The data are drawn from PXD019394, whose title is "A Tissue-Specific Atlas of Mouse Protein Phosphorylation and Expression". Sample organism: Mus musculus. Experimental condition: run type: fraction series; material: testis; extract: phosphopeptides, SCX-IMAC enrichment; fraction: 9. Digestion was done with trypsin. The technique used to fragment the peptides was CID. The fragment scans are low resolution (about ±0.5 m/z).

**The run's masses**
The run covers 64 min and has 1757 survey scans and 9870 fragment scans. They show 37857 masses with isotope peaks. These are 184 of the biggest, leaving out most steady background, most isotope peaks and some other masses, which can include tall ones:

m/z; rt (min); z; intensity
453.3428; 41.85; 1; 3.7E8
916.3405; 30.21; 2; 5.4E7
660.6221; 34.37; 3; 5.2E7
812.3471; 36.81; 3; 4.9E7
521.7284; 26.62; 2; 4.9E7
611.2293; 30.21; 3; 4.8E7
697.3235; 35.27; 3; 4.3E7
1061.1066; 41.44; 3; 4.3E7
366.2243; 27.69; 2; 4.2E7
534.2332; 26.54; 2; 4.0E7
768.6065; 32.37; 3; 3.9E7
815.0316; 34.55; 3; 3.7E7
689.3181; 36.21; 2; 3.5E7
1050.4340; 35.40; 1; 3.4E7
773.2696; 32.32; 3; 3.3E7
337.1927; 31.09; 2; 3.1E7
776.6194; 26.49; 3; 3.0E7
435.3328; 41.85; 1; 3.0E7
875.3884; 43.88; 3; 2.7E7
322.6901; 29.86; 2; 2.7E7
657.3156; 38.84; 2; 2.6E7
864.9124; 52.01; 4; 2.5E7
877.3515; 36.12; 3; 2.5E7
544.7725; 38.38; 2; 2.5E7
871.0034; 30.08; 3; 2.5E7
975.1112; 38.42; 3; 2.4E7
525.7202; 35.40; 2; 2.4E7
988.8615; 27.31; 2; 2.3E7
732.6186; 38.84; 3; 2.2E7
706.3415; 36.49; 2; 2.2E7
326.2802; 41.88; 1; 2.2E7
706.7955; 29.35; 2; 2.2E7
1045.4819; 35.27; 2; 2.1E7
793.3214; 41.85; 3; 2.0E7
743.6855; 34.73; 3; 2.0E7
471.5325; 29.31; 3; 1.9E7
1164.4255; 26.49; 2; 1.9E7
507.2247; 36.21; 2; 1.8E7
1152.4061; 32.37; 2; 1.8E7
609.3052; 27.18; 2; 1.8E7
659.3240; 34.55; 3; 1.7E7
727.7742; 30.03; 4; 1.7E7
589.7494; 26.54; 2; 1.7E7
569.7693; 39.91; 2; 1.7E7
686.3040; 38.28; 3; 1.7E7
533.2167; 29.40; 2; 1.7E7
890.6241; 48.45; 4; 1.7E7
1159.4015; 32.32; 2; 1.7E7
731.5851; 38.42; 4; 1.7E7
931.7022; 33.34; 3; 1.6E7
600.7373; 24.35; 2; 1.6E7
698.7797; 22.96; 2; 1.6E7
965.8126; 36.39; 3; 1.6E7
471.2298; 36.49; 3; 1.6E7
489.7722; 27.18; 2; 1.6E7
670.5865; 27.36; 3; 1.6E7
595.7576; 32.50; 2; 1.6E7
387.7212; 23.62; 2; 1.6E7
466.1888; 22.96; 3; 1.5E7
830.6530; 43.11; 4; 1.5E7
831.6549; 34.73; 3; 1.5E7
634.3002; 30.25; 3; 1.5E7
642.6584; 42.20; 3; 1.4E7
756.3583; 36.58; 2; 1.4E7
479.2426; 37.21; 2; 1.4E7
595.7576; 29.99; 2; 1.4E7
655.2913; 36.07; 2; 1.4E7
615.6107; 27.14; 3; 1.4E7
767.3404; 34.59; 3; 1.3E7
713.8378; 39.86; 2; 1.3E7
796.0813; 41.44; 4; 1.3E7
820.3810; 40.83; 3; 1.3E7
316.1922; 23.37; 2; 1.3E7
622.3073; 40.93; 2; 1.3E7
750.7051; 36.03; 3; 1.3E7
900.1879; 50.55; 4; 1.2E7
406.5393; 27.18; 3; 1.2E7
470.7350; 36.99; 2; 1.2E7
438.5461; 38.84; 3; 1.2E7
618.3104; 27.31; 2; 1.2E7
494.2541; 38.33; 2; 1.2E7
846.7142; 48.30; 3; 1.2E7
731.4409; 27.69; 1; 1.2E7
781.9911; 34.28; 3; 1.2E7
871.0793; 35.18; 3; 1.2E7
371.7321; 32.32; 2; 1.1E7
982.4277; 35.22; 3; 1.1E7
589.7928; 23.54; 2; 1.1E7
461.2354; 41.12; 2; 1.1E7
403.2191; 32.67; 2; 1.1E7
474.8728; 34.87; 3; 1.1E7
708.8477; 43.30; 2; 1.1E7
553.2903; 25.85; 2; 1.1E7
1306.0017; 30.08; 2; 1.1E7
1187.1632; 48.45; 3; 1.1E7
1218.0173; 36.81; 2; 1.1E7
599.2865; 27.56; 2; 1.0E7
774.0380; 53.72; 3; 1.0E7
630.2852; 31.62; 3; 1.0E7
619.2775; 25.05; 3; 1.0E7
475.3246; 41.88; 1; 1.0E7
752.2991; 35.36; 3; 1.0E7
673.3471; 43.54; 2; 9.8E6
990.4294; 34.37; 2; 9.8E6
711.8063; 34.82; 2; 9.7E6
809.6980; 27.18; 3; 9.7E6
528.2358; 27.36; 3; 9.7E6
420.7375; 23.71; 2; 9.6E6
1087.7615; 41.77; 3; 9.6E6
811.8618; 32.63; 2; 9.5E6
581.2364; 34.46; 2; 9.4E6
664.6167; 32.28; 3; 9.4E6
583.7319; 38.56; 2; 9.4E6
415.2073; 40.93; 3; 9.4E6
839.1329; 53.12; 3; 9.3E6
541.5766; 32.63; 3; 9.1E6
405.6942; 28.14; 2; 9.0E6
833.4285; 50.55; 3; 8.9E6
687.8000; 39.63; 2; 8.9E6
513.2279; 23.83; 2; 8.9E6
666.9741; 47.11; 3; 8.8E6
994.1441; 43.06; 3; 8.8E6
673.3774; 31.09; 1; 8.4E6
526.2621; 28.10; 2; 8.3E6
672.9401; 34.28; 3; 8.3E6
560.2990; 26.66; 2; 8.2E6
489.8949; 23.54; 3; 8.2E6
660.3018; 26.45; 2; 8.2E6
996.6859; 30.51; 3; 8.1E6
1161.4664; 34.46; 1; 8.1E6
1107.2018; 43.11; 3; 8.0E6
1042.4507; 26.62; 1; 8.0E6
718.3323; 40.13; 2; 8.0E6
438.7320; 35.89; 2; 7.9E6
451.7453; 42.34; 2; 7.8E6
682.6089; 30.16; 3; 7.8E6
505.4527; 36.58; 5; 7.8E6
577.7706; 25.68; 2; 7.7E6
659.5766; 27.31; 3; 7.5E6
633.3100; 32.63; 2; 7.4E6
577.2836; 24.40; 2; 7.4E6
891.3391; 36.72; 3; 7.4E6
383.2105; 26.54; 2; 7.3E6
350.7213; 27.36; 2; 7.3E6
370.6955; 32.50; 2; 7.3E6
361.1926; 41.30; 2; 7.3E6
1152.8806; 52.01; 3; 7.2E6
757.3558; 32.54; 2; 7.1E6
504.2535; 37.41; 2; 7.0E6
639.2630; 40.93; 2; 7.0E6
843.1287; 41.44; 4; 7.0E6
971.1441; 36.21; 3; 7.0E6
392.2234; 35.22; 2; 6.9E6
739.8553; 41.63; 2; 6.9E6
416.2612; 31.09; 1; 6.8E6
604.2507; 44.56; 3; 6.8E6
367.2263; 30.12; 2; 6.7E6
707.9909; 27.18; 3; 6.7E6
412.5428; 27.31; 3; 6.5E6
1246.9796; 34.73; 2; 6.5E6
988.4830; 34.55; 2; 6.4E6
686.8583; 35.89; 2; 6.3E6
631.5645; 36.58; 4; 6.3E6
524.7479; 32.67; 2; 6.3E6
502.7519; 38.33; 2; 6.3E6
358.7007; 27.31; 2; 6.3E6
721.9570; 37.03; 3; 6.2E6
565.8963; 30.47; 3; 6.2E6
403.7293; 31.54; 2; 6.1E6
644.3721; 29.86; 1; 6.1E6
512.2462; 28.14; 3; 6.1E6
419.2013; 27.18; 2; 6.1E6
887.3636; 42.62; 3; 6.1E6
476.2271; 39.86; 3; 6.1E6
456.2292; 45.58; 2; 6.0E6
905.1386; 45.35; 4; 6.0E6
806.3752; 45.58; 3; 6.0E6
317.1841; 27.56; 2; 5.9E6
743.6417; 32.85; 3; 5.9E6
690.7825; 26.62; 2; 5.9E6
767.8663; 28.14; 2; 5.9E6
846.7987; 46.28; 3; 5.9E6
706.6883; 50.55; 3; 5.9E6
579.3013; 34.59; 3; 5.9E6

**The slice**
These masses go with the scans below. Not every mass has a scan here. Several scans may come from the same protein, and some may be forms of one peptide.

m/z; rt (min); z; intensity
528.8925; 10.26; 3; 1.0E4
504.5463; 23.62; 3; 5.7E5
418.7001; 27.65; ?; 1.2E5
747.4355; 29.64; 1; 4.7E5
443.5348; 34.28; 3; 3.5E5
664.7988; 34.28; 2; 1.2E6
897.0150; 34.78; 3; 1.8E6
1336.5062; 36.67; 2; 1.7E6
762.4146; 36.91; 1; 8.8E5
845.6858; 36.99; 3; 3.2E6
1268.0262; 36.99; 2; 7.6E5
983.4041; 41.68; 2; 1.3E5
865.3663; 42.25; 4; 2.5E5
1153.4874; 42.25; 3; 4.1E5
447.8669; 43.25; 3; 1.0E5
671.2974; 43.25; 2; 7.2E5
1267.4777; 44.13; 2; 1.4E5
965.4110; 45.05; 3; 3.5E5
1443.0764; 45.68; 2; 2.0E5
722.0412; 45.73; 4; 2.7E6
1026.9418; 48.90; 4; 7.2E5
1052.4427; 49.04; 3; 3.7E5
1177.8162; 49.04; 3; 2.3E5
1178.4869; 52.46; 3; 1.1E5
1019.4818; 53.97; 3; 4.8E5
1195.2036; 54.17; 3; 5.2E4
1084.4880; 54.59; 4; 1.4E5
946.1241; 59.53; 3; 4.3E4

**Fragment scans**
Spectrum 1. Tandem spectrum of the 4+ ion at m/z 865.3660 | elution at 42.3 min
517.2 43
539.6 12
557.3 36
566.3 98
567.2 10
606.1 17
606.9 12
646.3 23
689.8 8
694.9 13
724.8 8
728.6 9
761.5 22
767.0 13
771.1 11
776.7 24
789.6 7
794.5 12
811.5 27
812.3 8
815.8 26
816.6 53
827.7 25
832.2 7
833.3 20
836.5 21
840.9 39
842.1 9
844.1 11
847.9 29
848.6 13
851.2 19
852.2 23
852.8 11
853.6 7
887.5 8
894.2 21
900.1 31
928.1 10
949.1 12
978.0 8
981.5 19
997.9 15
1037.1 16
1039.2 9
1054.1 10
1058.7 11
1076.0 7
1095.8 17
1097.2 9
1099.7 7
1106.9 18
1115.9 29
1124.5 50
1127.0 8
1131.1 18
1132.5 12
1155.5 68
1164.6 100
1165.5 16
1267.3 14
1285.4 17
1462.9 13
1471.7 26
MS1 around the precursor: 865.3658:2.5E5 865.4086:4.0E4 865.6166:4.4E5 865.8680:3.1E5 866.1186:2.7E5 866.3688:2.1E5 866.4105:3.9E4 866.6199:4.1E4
First choice: ERPLGLTNGAHYS[+79.9663]PLTS[+79.9663]DEEPGSEDEPSSAR, 0.50; ERPLGLTNGAHYS[+79.9663]PLTSDEEPGS[+79.9663]EDEPSSAR, 0.15; ERPLGLTNGAHYS[+79.9663]PLT[+79.9663]SDEEPGSEDEPSSAR, 0.10; ERPLGLT[+79.9663]NGAHYSPLTS[+79.9663]DEEPGSEDEPSSAR, 0.05; something else, 0.20
Protein: Histone-lysine N-methyltransferase, H3 lysine-79 specific (Dot1l, H9LAN6)
Assigned peaks under the best match: 1164.6 b20 2+ | 566.3 y11 2+ | 1155.5 b20-H2O 2+ | 517.2 y5 | 840.9 precursor-H3PO4 4+ | 900.1 b24 3+ | 1471.7 b26 2+ | 646.3 y6 | 761.5 y7 | 836.5 y15 2+ | 1285.4 b23 2+ | 844.1 b15 2+ | 1058.7 y29 3+ | 689.8 b13-H3PO4 2+ | 978.0 b17 2+ | 1099.7 b19 2+

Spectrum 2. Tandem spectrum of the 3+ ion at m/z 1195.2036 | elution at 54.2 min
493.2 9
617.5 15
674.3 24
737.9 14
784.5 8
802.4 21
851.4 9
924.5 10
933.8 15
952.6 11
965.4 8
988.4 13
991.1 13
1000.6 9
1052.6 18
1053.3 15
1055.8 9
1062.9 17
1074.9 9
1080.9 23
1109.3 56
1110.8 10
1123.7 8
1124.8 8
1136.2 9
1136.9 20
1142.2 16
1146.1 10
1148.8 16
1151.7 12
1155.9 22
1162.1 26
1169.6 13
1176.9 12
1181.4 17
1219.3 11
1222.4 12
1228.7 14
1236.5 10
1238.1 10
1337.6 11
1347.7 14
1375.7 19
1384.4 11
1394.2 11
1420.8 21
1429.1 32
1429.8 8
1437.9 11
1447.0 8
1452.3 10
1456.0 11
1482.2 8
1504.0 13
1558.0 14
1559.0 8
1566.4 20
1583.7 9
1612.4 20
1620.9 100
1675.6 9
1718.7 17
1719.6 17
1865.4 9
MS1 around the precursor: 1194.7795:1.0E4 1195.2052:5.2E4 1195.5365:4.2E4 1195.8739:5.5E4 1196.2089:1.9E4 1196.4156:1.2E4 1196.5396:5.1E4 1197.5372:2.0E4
First choice: ASGQPQSAAASGDKAFEDWLNDDLGSYQGAQENR, 0.99
Protein: ADP-ribosylation factor GTPase-activating protein 1 (Arfgap1, Q9EPJ9)
Assigned peaks: 1620.9 y30 2+ | 1109.3 y10 | 1429.1 y26 2+ | 674.3 y6 | 802.4 y7 or b17 2+ | 1052.6 y9 | 1718.7 b18 | 1719.6 b18 iso1 | 1181.4 b23 2+ | 617.5 y5 | 1228.7 y21 2+ | 737.9 b16 2+ | 991.1 y17 2+ | 1222.4 y11 | 1456.0 b28 2+ or y27-H2O 2+ | 1337.6 y12 | 1238.1 b24 2+ | 1000.6 b20-H2O 2+ | 1583.7 b31 2+ | 1055.8 y18 2+ | 1123.7 y31 3+ or b22 2+ | 965.4 y8

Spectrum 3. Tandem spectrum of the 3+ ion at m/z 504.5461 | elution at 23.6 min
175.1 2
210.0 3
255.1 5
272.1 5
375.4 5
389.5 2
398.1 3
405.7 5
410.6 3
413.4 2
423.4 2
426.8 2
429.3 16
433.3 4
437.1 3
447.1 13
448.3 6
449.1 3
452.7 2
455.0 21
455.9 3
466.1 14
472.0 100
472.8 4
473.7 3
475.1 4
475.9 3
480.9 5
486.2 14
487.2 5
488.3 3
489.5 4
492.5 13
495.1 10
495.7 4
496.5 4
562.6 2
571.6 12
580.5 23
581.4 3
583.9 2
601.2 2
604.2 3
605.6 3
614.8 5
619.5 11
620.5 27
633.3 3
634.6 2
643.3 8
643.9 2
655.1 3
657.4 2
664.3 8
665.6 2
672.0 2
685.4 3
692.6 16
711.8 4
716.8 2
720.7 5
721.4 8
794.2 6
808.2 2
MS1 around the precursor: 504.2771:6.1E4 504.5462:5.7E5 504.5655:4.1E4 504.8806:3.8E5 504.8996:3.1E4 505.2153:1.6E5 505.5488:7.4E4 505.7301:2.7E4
First choice: AGGS[+79.9663]PASYHGSTSPR, 0.80; AGGSPAS[+79.9663]YHGSTSPR, 0.10
Protein: Epsin-2 (Epn2, Q8CHU3)
Assigned peaks under the best match: 472.0 precursor-H3PO4 3+ | 620.5 b14-H3PO4 2+ or b13 2+ | 580.5 y11 2+ | 455.0 b9 2+ | 692.6 y13 2+ | 643.3 y13-H3PO4 2+ | 405.7 b9-H3PO4 2+ | 614.8 y12-H3PO4 2+ | 272.1 y2 | 496.5 y9 2+ | 604.2 y6 | 175.1 y1 | 452.7 y8 2+

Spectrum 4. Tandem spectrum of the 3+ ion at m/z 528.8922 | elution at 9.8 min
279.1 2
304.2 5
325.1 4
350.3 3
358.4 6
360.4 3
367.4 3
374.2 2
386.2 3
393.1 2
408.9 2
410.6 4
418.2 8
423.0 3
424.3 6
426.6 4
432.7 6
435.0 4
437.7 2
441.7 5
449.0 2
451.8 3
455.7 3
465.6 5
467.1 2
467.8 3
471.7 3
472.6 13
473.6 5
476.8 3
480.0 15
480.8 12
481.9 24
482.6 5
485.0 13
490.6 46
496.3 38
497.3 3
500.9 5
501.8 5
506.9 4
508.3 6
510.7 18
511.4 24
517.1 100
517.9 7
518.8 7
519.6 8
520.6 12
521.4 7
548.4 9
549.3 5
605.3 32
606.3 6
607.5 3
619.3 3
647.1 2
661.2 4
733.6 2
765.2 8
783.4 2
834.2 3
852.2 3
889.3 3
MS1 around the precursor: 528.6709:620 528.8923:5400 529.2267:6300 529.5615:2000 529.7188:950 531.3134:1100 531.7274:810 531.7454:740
First choice: AS[+79.9663]SHSSQSQGGGSVTK, 0.30; ASS[+79.9663]HSSQSQGGGSVTK, 0.30; ASSHS[+79.9663]SQSQGGGSVTK, 0.20; ASSHSS[+79.9663]QSQGGGSVTK, 0.10
Protein: Prelamin-A/C (Lmna, P48678)
Assigned peaks under the best match: 490.6 b9 2+ | 496.3 precursor-H3PO4 3+ | 605.3 y7 | 481.9 b9-H2O 2+ | 510.7 b10-NH3 2+ or b10-H2O 2+ | 548.4 y6 | 519.6 b10 2+ | 765.2 b7 | 606.3 y7 iso1 | 441.7 b9-H3PO4 2+ | 852.2 b8

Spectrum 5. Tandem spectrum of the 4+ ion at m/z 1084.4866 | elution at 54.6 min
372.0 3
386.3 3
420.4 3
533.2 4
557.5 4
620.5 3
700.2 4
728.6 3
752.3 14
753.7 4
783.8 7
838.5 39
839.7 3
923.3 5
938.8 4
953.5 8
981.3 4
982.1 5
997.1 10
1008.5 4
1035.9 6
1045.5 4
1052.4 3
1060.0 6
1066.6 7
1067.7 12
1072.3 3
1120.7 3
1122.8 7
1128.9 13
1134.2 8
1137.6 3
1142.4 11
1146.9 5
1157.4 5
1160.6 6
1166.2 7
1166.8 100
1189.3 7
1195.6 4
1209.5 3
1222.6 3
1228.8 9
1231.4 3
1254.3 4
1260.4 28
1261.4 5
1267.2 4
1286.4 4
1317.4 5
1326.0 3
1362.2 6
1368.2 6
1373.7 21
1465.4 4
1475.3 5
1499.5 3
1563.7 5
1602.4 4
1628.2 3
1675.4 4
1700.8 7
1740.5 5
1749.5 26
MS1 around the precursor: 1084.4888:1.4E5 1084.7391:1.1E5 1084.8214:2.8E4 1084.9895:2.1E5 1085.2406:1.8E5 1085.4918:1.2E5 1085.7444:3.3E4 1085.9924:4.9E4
First choice: [-17.0265]-QHHAPVVPPS[+79.9663]GPALSSDSDKEGEDEGT[+79.9663]EEEELPALPILSK, 0.15; [-17.0265]-QHHAPVVPPS[+79.9663]GPALSS[+79.9663]DSDKEGEDEGTEEEELPALPILSK, 0.10; [-17.0265]-QHHAPVVPPS[+79.9663]GPALSSDS[+79.9663]DKEGEDEGTEEEELPALPILSK, 0.10; [-17.0265]-QHHAPVVPPS[+79.9663]GPALS[+79.9663]SDSDKEGEDEGTEEEELPALPILSK, 0.10; something else, 0.55
Protein: Mitogen-activated protein kinase-binding protein 1 (Mapkbp1, Q6NS57), if the peptide is right
Assigned peaks under the best match: 1166.8 b32 3+ | 838.5 y8 | 1260.4 b35 3+ | 1749.5 b32 2+ | 752.3 b7 | 1128.9 b22 2+ or b31 3+ | 1142.4 a11 | 1134.2 b32-H3PO4 3+ | 1563.7 b29 2+ | 839.7 y8 iso1 | 1628.2 b30 2+ | 386.3 b3

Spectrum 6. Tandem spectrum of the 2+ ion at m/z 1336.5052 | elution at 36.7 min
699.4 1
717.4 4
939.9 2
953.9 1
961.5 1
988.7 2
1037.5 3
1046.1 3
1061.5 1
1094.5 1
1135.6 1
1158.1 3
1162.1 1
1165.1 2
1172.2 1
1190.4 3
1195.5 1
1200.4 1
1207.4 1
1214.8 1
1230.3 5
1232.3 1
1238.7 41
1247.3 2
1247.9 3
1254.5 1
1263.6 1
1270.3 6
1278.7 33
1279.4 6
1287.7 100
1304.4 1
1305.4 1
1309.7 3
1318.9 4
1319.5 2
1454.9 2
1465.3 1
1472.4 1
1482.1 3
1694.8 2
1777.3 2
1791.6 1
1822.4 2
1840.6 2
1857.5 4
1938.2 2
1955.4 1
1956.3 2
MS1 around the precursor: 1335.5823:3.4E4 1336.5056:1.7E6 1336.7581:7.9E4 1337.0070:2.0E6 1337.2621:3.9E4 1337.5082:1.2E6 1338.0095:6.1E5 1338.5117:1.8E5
First choice: [-17.0265]-QNGSNDS[+79.9663]DRYS[+79.9663]DNDEDSKIELK, 0.60; [-17.0265]-QNGSNDSDRY[+79.9663]S[+79.9663]DNDEDSKIELK, 0.15; [-17.0265]-QNGS[+79.9663]NDSDRYS[+79.9663]DNDEDSKIELK, 0.15; [-17.0265]-QNGSNDS[+79.9663]DRY[+79.9663]SDNDEDSKIELK, 0.10
Protein: Lamina-associated polypeptide 2, isoforms beta/delta/epsilon/gamma (Tmpo, Q61029)
Assigned peaks under the best match: 1287.7 precursor-H3PO4 2+ | 1857.5 b16-H3PO4 | 717.4 y6 | 1158.1 b20-H3PO4 2+ | 1482.1 b12 | 1190.4 y10 | 1046.1 y17-H3PO4 2+

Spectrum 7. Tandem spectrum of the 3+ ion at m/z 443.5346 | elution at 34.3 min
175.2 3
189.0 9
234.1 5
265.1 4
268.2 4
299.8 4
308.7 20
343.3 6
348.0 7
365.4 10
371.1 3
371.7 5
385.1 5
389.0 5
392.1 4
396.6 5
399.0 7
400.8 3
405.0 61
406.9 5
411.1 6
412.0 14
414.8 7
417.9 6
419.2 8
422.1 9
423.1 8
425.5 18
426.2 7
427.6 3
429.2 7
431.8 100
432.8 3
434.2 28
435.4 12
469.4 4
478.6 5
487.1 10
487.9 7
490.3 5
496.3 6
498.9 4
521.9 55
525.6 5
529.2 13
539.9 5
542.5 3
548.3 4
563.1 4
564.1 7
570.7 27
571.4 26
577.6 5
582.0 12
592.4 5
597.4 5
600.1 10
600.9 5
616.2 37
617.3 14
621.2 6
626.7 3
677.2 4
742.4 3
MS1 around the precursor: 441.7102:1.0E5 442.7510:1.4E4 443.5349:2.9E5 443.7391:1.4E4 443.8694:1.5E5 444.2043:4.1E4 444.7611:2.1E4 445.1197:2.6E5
First choice: STS[+79.9663]MLISSAHSK, 0.98
Protein: DmX-like protein 1 (Dmxl1, Q6PNC0)
Assigned peaks: 521.9 y10-H3PO4 2+ | 616.2 y6 | 570.7 y10 2+ | 308.7 y6 2+ | 617.3 y6 iso1 | 529.2 y5 | 365.4 y7 2+ | 487.1 b4 or y9 2+ | 600.1 b5 | 422.1 y8 2+ | 189.0 b2 | 621.2 y11 2+ | 600.9 b5 iso1 | 234.1 y2 | 371.1 y3

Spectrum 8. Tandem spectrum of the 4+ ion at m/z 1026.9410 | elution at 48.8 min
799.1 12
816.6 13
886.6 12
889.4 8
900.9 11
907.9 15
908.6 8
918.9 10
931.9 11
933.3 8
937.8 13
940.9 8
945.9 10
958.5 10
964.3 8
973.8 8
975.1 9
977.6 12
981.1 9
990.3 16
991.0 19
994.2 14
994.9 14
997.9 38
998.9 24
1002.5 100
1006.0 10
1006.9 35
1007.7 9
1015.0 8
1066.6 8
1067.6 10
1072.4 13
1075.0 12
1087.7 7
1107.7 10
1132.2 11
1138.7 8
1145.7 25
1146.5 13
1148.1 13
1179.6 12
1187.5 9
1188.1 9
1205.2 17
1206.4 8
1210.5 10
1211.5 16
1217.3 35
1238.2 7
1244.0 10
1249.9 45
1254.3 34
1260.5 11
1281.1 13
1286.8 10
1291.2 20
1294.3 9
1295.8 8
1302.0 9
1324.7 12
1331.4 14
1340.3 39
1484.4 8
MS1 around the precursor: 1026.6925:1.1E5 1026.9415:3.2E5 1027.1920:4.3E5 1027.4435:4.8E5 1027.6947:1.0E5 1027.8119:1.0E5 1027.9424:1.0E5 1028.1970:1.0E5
First choice: IDEPNTPYHNMIGDDEDAYS[+79.9663]DSEGNEVMTPDILAKK selected as M+1, 0.15; IDEPNTPYHNMIGDDEDAYSDSEGNEVMT[+79.9663]PDILAKK selected as M+1, 0.15; something else, 0.70
Protein: Protein phosphatase inhibitor 2 (Ppp1r2, Q9DCL8), if the peptide is right
Assigned peaks under the best match: 1002.5 precursor-H3PO4 4+ | 1249.9 y33 3+ | 1340.3 y24 2+ | 1217.3 y32 3+ | 1254.3 y22 2+ | 1291.2 y24-H3PO4 2+ | 816.6 y15 2+ | 1324.7 b24-H3PO4 2+ | 1179.6 b20 2+ or y31 3+ | 1132.2 y20 2+ | 1067.6 b9

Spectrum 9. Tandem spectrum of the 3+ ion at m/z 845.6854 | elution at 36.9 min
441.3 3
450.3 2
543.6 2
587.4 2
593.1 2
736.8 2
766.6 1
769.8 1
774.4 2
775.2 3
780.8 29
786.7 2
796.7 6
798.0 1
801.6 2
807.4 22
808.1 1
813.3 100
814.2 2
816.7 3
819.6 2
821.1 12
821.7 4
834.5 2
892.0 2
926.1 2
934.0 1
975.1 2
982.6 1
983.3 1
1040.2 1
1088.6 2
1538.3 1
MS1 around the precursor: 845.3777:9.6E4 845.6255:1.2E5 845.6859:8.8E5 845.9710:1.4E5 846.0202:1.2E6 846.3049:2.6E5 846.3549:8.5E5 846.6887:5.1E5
First choice: DDKDLS[+79.9663]GS[+79.9663]EEDVADEKAPVIDK, 0.90
Protein: Synaptonemal complex protein 3 (Sycp3, P70281)
Assigned peaks: 813.3 precursor-H3PO4 3+ | 807.4 y21 3+ | 834.5 b15-H3PO4 2+

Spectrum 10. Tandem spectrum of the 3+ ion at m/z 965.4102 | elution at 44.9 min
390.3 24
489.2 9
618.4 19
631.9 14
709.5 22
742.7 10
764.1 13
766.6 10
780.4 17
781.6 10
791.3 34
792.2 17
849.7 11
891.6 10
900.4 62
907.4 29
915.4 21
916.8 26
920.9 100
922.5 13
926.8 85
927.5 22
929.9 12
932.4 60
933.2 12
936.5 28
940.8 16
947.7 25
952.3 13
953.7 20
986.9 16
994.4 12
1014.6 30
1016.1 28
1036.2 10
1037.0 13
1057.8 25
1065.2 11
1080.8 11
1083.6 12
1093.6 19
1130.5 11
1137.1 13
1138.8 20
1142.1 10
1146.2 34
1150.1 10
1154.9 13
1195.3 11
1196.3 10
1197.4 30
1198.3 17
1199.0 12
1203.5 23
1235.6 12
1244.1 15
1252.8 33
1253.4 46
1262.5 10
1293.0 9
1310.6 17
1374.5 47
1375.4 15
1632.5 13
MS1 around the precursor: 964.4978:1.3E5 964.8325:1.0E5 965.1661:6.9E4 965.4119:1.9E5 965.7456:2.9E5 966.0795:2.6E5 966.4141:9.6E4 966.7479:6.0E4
First choice: RLAALALASSENS[+79.9663]ST[+79.9663]PEEC[+57.0215]EEVNEK, 0.30; RLAALALASSENS[+79.9663]S[+79.9663]TPEEC[+57.0215]EEVNEK, 0.25; RLAALALASSENSS[+79.9663]T[+79.9663]PEEC[+57.0215]EEVNEK, 0.20; something else, 0.25
Protein: Nucleolar protein 56 (Nop56, Q9D6Z1), if the peptide is right
Assigned peaks under the best match: 920.9 b17-H2O 2+ | 932.4 precursor-H3PO4 3+ | 1374.5 b24 2+ | 1253.4 b22 2+ | 1197.4 b12 | 1014.6 y16 2+ | 907.4 y7 | 936.5 b10-H2O | 1057.8 y17 2+ | 390.3 y3 | 1203.5 b21 2+ | 709.5 b7 | 1093.6 y18 2+ | 618.4 y5 | 780.4 b8 | 1198.3 b12 iso1 | 1244.1 b22-H2O 2+ | 631.9 y10 2+ | 1632.5 b15 | 1083.6 b11 | 929.9 b17 2+ | 994.4 b18 2+ | 849.7 y13 2+ or b9-H2O | 1036.2 y8 | 1150.1 y19 2+ | 1262.5 y10 | 489.2 y4

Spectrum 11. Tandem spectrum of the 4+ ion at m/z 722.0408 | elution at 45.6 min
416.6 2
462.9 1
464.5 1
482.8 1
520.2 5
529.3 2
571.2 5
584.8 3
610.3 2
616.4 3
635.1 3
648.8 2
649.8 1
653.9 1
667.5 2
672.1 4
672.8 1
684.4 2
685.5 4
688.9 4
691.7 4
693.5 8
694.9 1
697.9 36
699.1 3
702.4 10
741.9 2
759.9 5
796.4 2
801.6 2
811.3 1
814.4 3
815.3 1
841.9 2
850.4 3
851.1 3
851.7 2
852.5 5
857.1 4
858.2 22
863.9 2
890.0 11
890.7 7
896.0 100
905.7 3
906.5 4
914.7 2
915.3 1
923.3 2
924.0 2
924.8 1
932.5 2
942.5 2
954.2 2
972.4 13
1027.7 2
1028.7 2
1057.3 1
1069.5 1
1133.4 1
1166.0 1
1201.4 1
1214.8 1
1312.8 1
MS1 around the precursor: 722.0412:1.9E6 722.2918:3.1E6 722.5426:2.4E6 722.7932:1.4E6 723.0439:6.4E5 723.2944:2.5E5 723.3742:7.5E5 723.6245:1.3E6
First choice: SLLSHEFQDET[+79.9663]DT[+79.9663]EEETLYSSKH, 0.15; SLLSHEFQDET[+79.9663]DTEEET[+79.9663]LYSSKH, 0.15; SLLSHEFQDET[+79.9663]DTEEETLY[+79.9663]SSKH, 0.15; SLLSHEFQDET[+79.9663]DTEEETLYSS[+79.9663]KH, 0.10; something else, 0.45
Protein: Carboxypeptidase D (Cpd, O89001), if the peptide is right
Assigned peaks under the best match: 896.0 y21 3+ | 697.9 precursor-H3PO4 4+ | 858.2 y20 3+ | 972.4 y15 2+ | 890.0 y21-H2O 3+ | 702.4 y11 2+ | 759.9 y12 2+ | 814.4 b7 | 850.4 y13 2+ | 801.6 y13-H3PO4 2+ | 648.8 y15 3+ | 684.4 b11 2+ | 942.5 b8 | 815.3 b7 iso1

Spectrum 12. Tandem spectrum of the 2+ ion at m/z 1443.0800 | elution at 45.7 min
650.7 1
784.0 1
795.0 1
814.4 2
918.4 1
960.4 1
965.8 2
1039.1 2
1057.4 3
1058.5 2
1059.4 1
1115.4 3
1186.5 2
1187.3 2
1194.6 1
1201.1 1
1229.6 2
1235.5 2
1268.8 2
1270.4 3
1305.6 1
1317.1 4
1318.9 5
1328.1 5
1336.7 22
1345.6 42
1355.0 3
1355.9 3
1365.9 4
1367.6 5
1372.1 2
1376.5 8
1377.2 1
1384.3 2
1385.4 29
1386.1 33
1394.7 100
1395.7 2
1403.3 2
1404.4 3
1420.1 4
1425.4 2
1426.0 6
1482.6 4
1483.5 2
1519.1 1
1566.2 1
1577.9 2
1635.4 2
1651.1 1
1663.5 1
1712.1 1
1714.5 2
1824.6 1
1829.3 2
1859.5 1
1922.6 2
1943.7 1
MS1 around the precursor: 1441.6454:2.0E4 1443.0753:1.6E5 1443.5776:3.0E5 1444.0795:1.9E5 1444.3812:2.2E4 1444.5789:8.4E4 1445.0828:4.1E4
First choice: SLLSHEFQDET[+79.9663]DTEEETLYS[+79.9663]SKH, 0.15; SLLSHEFQDET[+79.9663]DTEEETLYSS[+79.9663]KH, 0.15; SLLSHEFQDET[+79.9663]DTEEET[+79.9663]LYSSKH, 0.10; SLLSHEFQDET[+79.9663]DT[+79.9663]EEETLYSSKH, 0.10; something else, 0.50
Protein: Carboxypeptidase D (Cpd, O89001), if the peptide is right
Assigned peaks under the best match: 1385.4 y11-H2O | 1367.6 b11 | 1482.6 b12 | 1057.4 b9 | 1483.5 b12 iso1 | 1058.5 b9 iso1 | 1186.5 b10 | 1305.6 y11-H3PO4

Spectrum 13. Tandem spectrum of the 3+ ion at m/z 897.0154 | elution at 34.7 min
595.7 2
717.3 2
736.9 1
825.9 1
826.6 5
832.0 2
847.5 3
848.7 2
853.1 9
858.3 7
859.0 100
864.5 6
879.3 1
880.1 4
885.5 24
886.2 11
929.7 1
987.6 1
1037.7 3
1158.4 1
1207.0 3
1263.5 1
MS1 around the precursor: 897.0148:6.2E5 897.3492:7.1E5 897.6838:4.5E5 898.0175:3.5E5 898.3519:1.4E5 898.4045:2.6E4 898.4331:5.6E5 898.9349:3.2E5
First choice: QNGSNDS[+79.9663]DRYS[+79.9663]DNDEDSKIELK, 0.40; QNGS[+79.9663]NDSDRYS[+79.9663]DNDEDSKIELK, 0.25; QNGS[+79.9663]NDS[+79.9663]DRYSDNDEDSKIELK, 0.05; QNGSNDSDRY[+79.9663]S[+79.9663]DNDEDSKIELK, 0.05; something else, 0.25
Protein: Lamina-associated polypeptide 2, isoforms beta/delta/epsilon/gamma (Tmpo, Q61029), if the peptide is right
Assigned peaks under the best match: 847.5 y14-H3PO4 2+ | 1037.7 y16 2+

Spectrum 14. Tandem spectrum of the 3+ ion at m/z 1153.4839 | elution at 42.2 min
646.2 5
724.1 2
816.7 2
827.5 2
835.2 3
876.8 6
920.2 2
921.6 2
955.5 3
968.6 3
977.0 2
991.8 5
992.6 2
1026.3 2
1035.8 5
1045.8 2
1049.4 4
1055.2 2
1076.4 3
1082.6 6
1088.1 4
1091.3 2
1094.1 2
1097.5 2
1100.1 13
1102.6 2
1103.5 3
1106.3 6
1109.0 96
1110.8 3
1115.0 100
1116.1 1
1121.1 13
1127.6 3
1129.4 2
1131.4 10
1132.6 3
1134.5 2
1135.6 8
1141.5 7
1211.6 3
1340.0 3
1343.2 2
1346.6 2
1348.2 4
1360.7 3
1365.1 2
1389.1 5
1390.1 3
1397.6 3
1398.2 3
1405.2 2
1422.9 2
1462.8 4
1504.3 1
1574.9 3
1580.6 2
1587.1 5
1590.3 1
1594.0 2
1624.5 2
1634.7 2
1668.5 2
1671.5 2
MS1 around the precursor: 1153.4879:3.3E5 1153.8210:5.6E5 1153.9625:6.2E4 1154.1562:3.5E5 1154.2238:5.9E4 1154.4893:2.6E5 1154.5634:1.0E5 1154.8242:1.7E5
First choice: ERPLGLTNGAHYS[+79.9663]PLTS[+79.9663]DEEPGSEDEPSSAR, 0.50; ERPLGLTNGAHYS[+79.9663]PLT[+79.9663]SDEEPGSEDEPSSAR, 0.20; something else, 0.30
Protein: Histone-lysine N-methyltransferase, H3 lysine-79 specific (Dot1l, H9LAN6), if the peptide is right
Assigned peaks under the best match: 1115.0 b20-H3PO4 2+ | 1100.1 b19 2+ | 1121.1 precursor-H3PO4 3+ | 1131.4 y11 | 991.8 y18 2+ | 646.2 y6 | 1587.1 y29 2+ | 1348.2 y25-H3PO4 2+ | 1132.6 y11 iso1 | 1671.5 y15

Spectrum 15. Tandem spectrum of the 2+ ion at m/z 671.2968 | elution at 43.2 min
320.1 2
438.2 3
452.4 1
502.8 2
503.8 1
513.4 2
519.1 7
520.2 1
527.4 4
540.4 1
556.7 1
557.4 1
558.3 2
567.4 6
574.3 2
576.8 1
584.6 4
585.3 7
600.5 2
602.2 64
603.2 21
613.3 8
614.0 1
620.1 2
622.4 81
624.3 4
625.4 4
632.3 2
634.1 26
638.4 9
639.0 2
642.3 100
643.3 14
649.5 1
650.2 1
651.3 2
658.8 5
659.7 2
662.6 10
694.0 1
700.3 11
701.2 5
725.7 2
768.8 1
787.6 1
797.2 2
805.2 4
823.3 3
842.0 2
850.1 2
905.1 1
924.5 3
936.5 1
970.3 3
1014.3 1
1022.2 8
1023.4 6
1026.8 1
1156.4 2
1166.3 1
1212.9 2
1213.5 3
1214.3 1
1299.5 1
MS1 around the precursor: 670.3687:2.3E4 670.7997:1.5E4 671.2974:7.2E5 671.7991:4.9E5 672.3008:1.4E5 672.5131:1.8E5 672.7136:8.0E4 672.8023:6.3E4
First choice: KGWFT[+79.9663]PPKEDG, 0.99
Protein: Expressed sequence AA414768 (AA414768, A0ABJ3HP67)
Assigned peaks: 642.3 y6 | 622.4 precursor-H3PO4 2+ | 602.2 b5-H3PO4 | 634.1 b10 2+ | 603.2 b5-H3PO4 iso1 | 643.3 y6 iso1 | 700.3 b5 | 662.6 precursor-H2O 2+ | 1022.2 b8 | 519.1 b4 | 1023.4 b8 iso1 | 701.2 b5 iso1 | 624.3 y6-H2O | 805.2 y7-H2O | 823.3 y7 | 970.3 y8 | 924.5 b8-H3PO4 | 1213.5 y10 | 1156.4 y9 | 520.2 b4 iso1

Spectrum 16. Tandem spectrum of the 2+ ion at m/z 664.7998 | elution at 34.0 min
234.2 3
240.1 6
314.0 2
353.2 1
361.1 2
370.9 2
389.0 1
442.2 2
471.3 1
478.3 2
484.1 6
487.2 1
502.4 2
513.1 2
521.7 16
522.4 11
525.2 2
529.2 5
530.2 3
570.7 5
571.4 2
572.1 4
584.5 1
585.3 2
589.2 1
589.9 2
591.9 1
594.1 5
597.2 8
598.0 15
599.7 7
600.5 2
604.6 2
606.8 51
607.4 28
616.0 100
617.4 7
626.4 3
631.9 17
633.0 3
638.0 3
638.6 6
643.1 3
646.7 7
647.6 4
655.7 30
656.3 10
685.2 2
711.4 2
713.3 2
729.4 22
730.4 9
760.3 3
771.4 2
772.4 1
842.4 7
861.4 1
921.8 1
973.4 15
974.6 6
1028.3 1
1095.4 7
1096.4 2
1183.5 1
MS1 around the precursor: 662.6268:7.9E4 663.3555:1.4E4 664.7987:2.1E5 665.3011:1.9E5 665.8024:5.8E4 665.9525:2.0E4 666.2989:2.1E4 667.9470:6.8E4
Same neutral mass as scan 7, at another charge and at about the same time. The peaks in common include that scan's y2, y5 and y10 2+.
First choice: STS[+79.9663]MLISSAHSK, 0.98
Protein: DmX-like protein 1 (Dmxl1, Q6PNC0)
Assigned peaks: 616.0 precursor-H3PO4 2+ | 655.7 precursor-H2O 2+ | 729.4 y7 | 521.7 y10-H3PO4 2+ | 973.4 y9 | 730.4 y7 iso1 | 842.4 y8 | 1095.4 b10 | 974.6 y9 iso1 | 570.7 y10 2+ | 529.2 y5 | 572.1 a5 | 234.2 y2 | 442.2 y4 | 685.2 a6 | 713.3 b6 | 1096.4 b10 iso1 | 389.0 b4-H3PO4

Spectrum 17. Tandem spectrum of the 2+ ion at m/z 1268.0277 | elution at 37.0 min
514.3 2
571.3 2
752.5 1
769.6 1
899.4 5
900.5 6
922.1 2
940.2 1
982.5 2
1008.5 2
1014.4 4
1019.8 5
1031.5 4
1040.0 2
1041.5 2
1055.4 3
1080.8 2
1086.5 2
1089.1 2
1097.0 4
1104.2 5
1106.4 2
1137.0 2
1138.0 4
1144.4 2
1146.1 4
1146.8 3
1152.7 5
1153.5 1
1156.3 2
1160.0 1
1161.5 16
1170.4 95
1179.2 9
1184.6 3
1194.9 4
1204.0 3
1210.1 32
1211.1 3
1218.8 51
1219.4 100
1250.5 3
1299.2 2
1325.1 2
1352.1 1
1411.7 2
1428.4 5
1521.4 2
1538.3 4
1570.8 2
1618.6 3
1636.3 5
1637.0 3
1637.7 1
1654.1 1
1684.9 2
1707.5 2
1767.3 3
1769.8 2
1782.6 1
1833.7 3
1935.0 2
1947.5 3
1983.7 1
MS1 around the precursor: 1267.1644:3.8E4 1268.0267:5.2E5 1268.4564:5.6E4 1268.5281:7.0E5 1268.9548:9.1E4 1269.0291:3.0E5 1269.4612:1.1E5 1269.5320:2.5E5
First choice: DDKDLS[+79.9663]GS[+79.9663]EEDVADEKAPVIDK, 0.99
Protein: Synaptonemal complex protein 3 (Sycp3, P70281)
Assigned peaks: 1219.4 precursor-H3PO4 2+ | 1210.1 y21 2+ | 1161.5 y21-H3PO4 2+ | 1428.4 y13 | 1636.3 b14 | 899.4 y8 | 1538.3 b14-H3PO4 | 1146.1 b21-H3PO4 2+ | 1194.9 b21 2+ | 1014.4 y9 | 1947.5 b17-NH3 | 1184.6 y11 | 1618.6 b14-H2O | 1040.0 y19-H3PO4 2+ | 571.3 y5 | 1521.4 b13

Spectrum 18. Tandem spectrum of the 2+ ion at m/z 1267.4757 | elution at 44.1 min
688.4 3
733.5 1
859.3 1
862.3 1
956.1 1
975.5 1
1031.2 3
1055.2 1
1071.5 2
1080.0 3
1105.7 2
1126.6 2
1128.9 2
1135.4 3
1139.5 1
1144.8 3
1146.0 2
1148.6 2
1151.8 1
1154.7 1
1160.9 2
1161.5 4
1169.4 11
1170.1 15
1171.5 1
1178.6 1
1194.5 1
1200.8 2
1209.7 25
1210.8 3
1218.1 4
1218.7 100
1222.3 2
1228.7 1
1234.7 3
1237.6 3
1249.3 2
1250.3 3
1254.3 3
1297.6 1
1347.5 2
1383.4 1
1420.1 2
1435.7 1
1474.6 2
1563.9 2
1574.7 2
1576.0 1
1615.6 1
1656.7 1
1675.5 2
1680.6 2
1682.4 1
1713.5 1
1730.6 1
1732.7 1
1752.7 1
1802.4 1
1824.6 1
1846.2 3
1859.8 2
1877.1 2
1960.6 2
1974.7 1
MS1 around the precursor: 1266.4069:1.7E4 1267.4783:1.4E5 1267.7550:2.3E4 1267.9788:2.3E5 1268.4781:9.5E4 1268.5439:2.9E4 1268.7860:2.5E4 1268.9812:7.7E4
First choice: DMEAIS[+79.9663]EDTDFEEEDEIT[+79.9663]KK, 0.75; DMEAIS[+79.9663]EDT[+79.9663]DFEEEDEITKK, 0.10; something else, 0.15
Protein: AT-rich interactive domain-containing protein 4B (Arid4b, A2CG63)
Assigned peaks under the best match: 1218.7 precursor-H3PO4 2+ | 1209.7 y19 2+ | 1169.4 b10-H2O | 1031.2 y17-H3PO4 2+ | 1080.0 y17 2+ | 1135.4 y18-H2O 2+ | 1144.8 y18 2+ | 1574.7 b13-H2O

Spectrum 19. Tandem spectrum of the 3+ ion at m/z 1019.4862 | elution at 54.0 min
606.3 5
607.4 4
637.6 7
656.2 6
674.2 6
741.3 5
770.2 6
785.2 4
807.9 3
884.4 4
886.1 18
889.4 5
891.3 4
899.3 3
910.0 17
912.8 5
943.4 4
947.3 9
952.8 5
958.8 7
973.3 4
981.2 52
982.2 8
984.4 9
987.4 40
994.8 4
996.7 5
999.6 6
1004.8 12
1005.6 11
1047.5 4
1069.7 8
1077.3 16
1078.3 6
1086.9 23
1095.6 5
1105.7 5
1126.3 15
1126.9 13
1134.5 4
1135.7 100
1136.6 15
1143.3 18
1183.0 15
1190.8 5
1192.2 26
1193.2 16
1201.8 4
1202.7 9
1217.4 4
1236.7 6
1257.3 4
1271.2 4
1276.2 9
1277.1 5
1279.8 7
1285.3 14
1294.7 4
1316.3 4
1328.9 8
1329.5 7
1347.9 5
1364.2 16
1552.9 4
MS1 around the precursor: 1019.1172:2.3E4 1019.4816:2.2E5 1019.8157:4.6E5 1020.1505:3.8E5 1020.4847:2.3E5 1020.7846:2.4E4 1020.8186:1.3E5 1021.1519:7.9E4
First choice: ISEASWLPEEHYSSS[+79.9663]PEKILSPFSQK, 0.55; ISEASWLPEEHYS[+79.9663]SSPEKILSPFSQK, 0.15; ISEASWLPEEHYSS[+79.9663]SPEKILSPFSQK, 0.10; ISEASWLPEEHYSSSPEKILS[+79.9663]PFSQK, 0.05; something else, 0.15
Protein: DmX-like protein 1 (Dmxl1, Q6PNC0)
Assigned peaks under the best match: 1135.7 y19 2+ | 1192.2 y20 2+ | 1086.9 y18 2+ or y19-H3PO4 2+ | 886.1 y22 3+ | 1143.3 y20-H3PO4 2+ | 910.0 y23 3+ | 1077.3 b19-H3PO4 2+ | 1364.2 y23 2+ | 1126.3 b19 2+ | 1183.0 b20 2+ or y20-H2O 2+ | 1285.3 y21 2+ | 1276.2 y21-H2O 2+ | 1069.7 b18 2+ | 1328.9 y22 2+ | 674.2 b6 | 606.3 y5 | 889.4 y15 2+ | 884.4 b8 | 1047.5 y9 | 807.9 y14 2+

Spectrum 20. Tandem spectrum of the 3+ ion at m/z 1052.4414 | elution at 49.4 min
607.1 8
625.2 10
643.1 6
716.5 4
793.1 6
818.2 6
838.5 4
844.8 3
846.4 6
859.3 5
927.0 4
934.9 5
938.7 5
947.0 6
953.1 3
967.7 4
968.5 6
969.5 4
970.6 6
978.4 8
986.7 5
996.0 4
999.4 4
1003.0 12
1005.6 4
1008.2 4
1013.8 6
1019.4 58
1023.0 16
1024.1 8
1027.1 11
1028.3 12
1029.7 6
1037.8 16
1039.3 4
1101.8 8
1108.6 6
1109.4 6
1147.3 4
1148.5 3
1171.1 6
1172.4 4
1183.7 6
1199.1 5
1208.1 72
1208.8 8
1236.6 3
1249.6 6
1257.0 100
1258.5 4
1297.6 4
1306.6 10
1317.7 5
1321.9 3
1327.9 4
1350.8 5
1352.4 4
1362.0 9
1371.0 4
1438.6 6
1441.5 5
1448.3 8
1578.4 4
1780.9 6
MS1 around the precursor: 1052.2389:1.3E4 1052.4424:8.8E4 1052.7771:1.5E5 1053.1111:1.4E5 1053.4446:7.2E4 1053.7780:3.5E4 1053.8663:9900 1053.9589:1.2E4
First choice: ATIEEVPS[+79.9663]EDEGEDAADGVEDLDHYELK, 0.90
Protein: Expressed sequence AA414768 (AA414768, A0ABJ3HP67)
Assigned peaks: 1257.0 y22 2+ | 1019.4 precursor-H3PO4 3+ | 1023.0 y27-H2O 3+ | 1003.0 y18 2+ | 1306.6 y23 2+ | 625.2 b6-H2O | 1362.0 y24-H2O 2+ | 1448.3 b26 2+ or b13-H2O | 1208.8 y21 2+ | 1317.7 y11 | 1371.0 y24 2+

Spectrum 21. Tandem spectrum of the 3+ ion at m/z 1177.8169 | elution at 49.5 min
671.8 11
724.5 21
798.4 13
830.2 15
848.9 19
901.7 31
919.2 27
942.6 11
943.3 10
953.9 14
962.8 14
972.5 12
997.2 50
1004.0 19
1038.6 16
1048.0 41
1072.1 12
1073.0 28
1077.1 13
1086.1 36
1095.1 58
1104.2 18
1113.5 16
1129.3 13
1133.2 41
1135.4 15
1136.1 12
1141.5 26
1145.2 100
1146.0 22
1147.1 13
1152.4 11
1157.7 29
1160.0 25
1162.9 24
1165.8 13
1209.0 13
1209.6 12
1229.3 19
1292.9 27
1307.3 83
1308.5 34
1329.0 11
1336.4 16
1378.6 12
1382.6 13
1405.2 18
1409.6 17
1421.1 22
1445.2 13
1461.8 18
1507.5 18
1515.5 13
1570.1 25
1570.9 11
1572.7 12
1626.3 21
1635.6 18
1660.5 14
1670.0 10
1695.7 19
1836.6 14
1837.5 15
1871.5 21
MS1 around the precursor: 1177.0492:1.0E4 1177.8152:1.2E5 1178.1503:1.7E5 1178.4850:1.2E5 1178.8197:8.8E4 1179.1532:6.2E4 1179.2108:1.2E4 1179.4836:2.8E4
First choice: HLAGYESSSTLMTSELESTSLGDS[+79.9663]DEDDTMSR, 0.80; HLAGYESSSTLMTSELESTSLGDSDEDDT[+79.9663]MSR, 0.05; something else, 0.15
Protein: Segment polarity protein dishevelled homolog DVL-2 (Dvl2, Q60838)
Assigned peaks under the best match: 1145.2 precursor-H3PO4 3+ | 1307.3 y11 | 1308.5 y11 iso1 | 919.2 b17 2+ | 1141.5 b22 2+ | 1570.1 b29 2+ | 724.5 y6 or b14-H2O 2+ | 1004.0 b19-H2O 2+ | 1695.7 y15 | 1507.5 y13 | 1104.2 b21-H2O 2+ | 1635.6 b30 2+ | 1409.6 y13-H3PO4 | 1113.5 b21 2+ | 1135.4 y9 | 962.8 b18 2+ | 1378.6 b13 | 1152.4 y10-H3PO4

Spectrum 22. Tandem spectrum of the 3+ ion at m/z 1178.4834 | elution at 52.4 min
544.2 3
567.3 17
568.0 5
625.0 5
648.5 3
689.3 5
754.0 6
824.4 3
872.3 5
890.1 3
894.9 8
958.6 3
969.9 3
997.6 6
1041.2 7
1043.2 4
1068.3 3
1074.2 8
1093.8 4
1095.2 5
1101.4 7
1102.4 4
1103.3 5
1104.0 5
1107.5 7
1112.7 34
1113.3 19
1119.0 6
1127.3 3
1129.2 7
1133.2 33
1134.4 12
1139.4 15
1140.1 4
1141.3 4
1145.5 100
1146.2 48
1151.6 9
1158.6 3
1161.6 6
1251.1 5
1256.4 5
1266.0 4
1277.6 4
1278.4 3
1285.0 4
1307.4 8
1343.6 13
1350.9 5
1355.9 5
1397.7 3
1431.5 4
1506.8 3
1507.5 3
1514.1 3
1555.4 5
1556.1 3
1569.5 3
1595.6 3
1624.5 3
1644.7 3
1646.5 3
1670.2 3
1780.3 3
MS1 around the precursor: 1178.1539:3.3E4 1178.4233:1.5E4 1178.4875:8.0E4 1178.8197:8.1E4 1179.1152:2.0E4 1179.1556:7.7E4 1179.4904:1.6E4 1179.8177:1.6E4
First choice: HLAGYESSSTLMTSELESTSLGDSDEDDTMS[+79.9663]R selected as M+2, 0.55; HLAGYESSSTLMTSELESTSLGDSDEDDT[+79.9663]MSR selected as M+2, 0.10; HLAGYESSSTLMTSELESTSLGDS[+79.9663]DEDDTMSR selected as M+2, 0.10; something else, 0.25
Protein: Segment polarity protein dishevelled homolog DVL-2 (Dvl2, Q60838), if the peptide is right
Assigned peaks under the best match: 1145.5 precursor-H3PO4 3+ | 1146.2 b11 | 1112.7 b21 2+ | 1343.6 y24 2+ | 1307.4 y11 | 689.3 y5 | 1277.6 b12 | 1595.6 b30 2+ | 1507.5 y13

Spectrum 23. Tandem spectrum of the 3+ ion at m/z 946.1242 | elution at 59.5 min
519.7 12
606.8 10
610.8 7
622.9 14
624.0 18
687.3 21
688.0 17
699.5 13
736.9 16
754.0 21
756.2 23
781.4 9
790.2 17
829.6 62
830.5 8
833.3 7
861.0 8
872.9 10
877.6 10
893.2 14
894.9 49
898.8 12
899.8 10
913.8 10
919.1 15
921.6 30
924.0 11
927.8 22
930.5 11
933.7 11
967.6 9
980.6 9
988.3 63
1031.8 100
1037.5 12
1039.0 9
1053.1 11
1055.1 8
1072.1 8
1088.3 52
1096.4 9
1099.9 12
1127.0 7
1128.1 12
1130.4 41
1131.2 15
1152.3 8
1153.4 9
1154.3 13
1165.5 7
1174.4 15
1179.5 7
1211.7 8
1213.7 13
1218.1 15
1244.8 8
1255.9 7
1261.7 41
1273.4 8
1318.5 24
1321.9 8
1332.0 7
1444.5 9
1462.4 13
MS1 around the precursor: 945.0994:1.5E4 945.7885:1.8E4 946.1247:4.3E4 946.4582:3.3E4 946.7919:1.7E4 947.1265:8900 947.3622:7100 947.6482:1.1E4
First choice: EAISEMISWMNAVEPQAAGKDTELSK selected as M+1, 0.99
Protein: Nesprin-2 (Syne2, Q6ZWQ0)
Assigned peaks: 1031.8 y19 2+ | 988.3 y18 2+ | 829.6 y16 2+ | 1088.3 y20 2+ | 894.9 y17 2+ | 1261.7 y23 2+ | 1130.4 b21 2+ | 1318.5 y24 2+ | 687.3 y13 2+ | 736.9 y14 2+ | 1218.1 y22 2+ | 622.9 y12 2+ | 930.5 y9-H2O | 877.6 y8 | 1244.8 y12 | 833.3 a8

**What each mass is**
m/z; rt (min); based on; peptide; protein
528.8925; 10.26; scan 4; AS[+79.9663]SHSSQSQGGGSVTK (site uncertain); Lmna
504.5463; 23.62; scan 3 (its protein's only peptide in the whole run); AGGS[+79.9663]PASYHGSTSPR (site uncertain); Epn2 (rests on one peptide)
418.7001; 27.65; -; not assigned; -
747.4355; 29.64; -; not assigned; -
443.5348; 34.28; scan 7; STS[+79.9663]MLISSAHSK; Dmxl1
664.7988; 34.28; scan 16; STS[+79.9663]MLISSAHSK; Dmxl1
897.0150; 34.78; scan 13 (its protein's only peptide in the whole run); QNGSNDS[+79.9663]DRYS[+79.9663]DNDEDSKIELK (only a guess); Tmpo, if the peptide is right (rests on one peptide)
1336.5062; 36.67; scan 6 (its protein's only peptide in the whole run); [-17.0265]-QNGSNDS[+79.9663]DRYS[+79.9663]DNDEDSKIELK (site uncertain); Tmpo (rests on one peptide)
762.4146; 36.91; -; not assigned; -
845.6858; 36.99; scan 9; DDKDLS[+79.9663]GS[+79.9663]EEDVADEKAPVIDK; Sycp3
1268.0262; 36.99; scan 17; DDKDLS[+79.9663]GS[+79.9663]EEDVADEKAPVIDK; Sycp3
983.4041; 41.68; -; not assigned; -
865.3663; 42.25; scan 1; ERPLGLTNGAHYS[+79.9663]PLTS[+79.9663]DEEPGSEDEPSSAR (site uncertain); Dot1l
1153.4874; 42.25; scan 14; ERPLGLTNGAHYS[+79.9663]PLTS[+79.9663]DEEPGSEDEPSSAR (uncertain); Dot1l, if the peptide is right
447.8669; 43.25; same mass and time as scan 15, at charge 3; KGWFT[+79.9663]PPKEDG; Expressed sequence AA414768 (A0ABJ3HP67)
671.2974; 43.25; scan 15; KGWFT[+79.9663]PPKEDG; Expressed sequence AA414768 (A0ABJ3HP67)
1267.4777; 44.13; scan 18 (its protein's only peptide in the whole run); DMEAIS[+79.9663]EDTDFEEEDEIT[+79.9663]KK (site uncertain); Arid4b (rests on one peptide)
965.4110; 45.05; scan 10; RLAALALASSENS[+79.9663]ST[+79.9663]PEEC[+57.0215]EEVNEK (only a guess); Nop56, if the peptide is right
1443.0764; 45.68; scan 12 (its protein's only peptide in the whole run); SLLSHEFQDET[+79.9663]DTEEETLYS[+79.9663]SKH (only a guess); Cpd, if the peptide is right (rests on one peptide)
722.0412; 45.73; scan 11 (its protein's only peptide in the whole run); SLLSHEFQDET[+79.9663]DT[+79.9663]EEETLYSSKH (only a guess); Cpd, if the peptide is right (rests on one peptide)
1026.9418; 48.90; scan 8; IDEPNTPYHNMIGDDEDAYS[+79.9663]DSEGNEVMTPDILAKK selected as M+1 (only a guess); Ppp1r2, if the peptide is right
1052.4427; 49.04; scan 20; ATIEEVPS[+79.9663]EDEGEDAADGVEDLDHYELK; Expressed sequence AA414768 (A0ABJ3HP67)
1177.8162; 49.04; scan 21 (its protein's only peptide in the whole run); HLAGYESSSTLMTSELESTSLGDS[+79.9663]DEDDTMSR (site uncertain); Dvl2 (rests on one peptide)
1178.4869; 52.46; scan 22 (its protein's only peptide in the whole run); HLAGYESSSTLMTSELESTSLGDSDEDDTMS[+79.9663]R selected as M+2 (uncertain); Dvl2, if the peptide is right (rests on one peptide)
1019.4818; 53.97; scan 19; ISEASWLPEEHYSSS[+79.9663]PEKILSPFSQK (site uncertain); Dmxl1
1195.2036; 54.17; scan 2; ASGQPQSAAASGDKAFEDWLNDDLGSYQGAQENR; Arfgap1
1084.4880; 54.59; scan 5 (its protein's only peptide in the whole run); [-17.0265]-QHHAPVVPPS[+79.9663]GPALSSDSDKEGEDEGT[+79.9663]EEEELPALPILSK (only a guess); Mapkbp1, if the peptide is right (rests on one peptide)
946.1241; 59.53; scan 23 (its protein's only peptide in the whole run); EAISEMISWMNAVEPQAAGKDTELSK selected as M+1; Syne2 (rests on one peptide)

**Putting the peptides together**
- Scans 7, 16 and 19: 2 peptides of DmX-like protein 1 (Dmxl1, Q6PNC0). These scans cover residues 570-581 and 902-927 of its 3013 residues.
- Scans 15 and 20: 2 peptides of Expressed sequence AA414768 (AA414768, A0ABJ3HP67). These scans cover residues 130-157 and 377-387 of its 387 residues.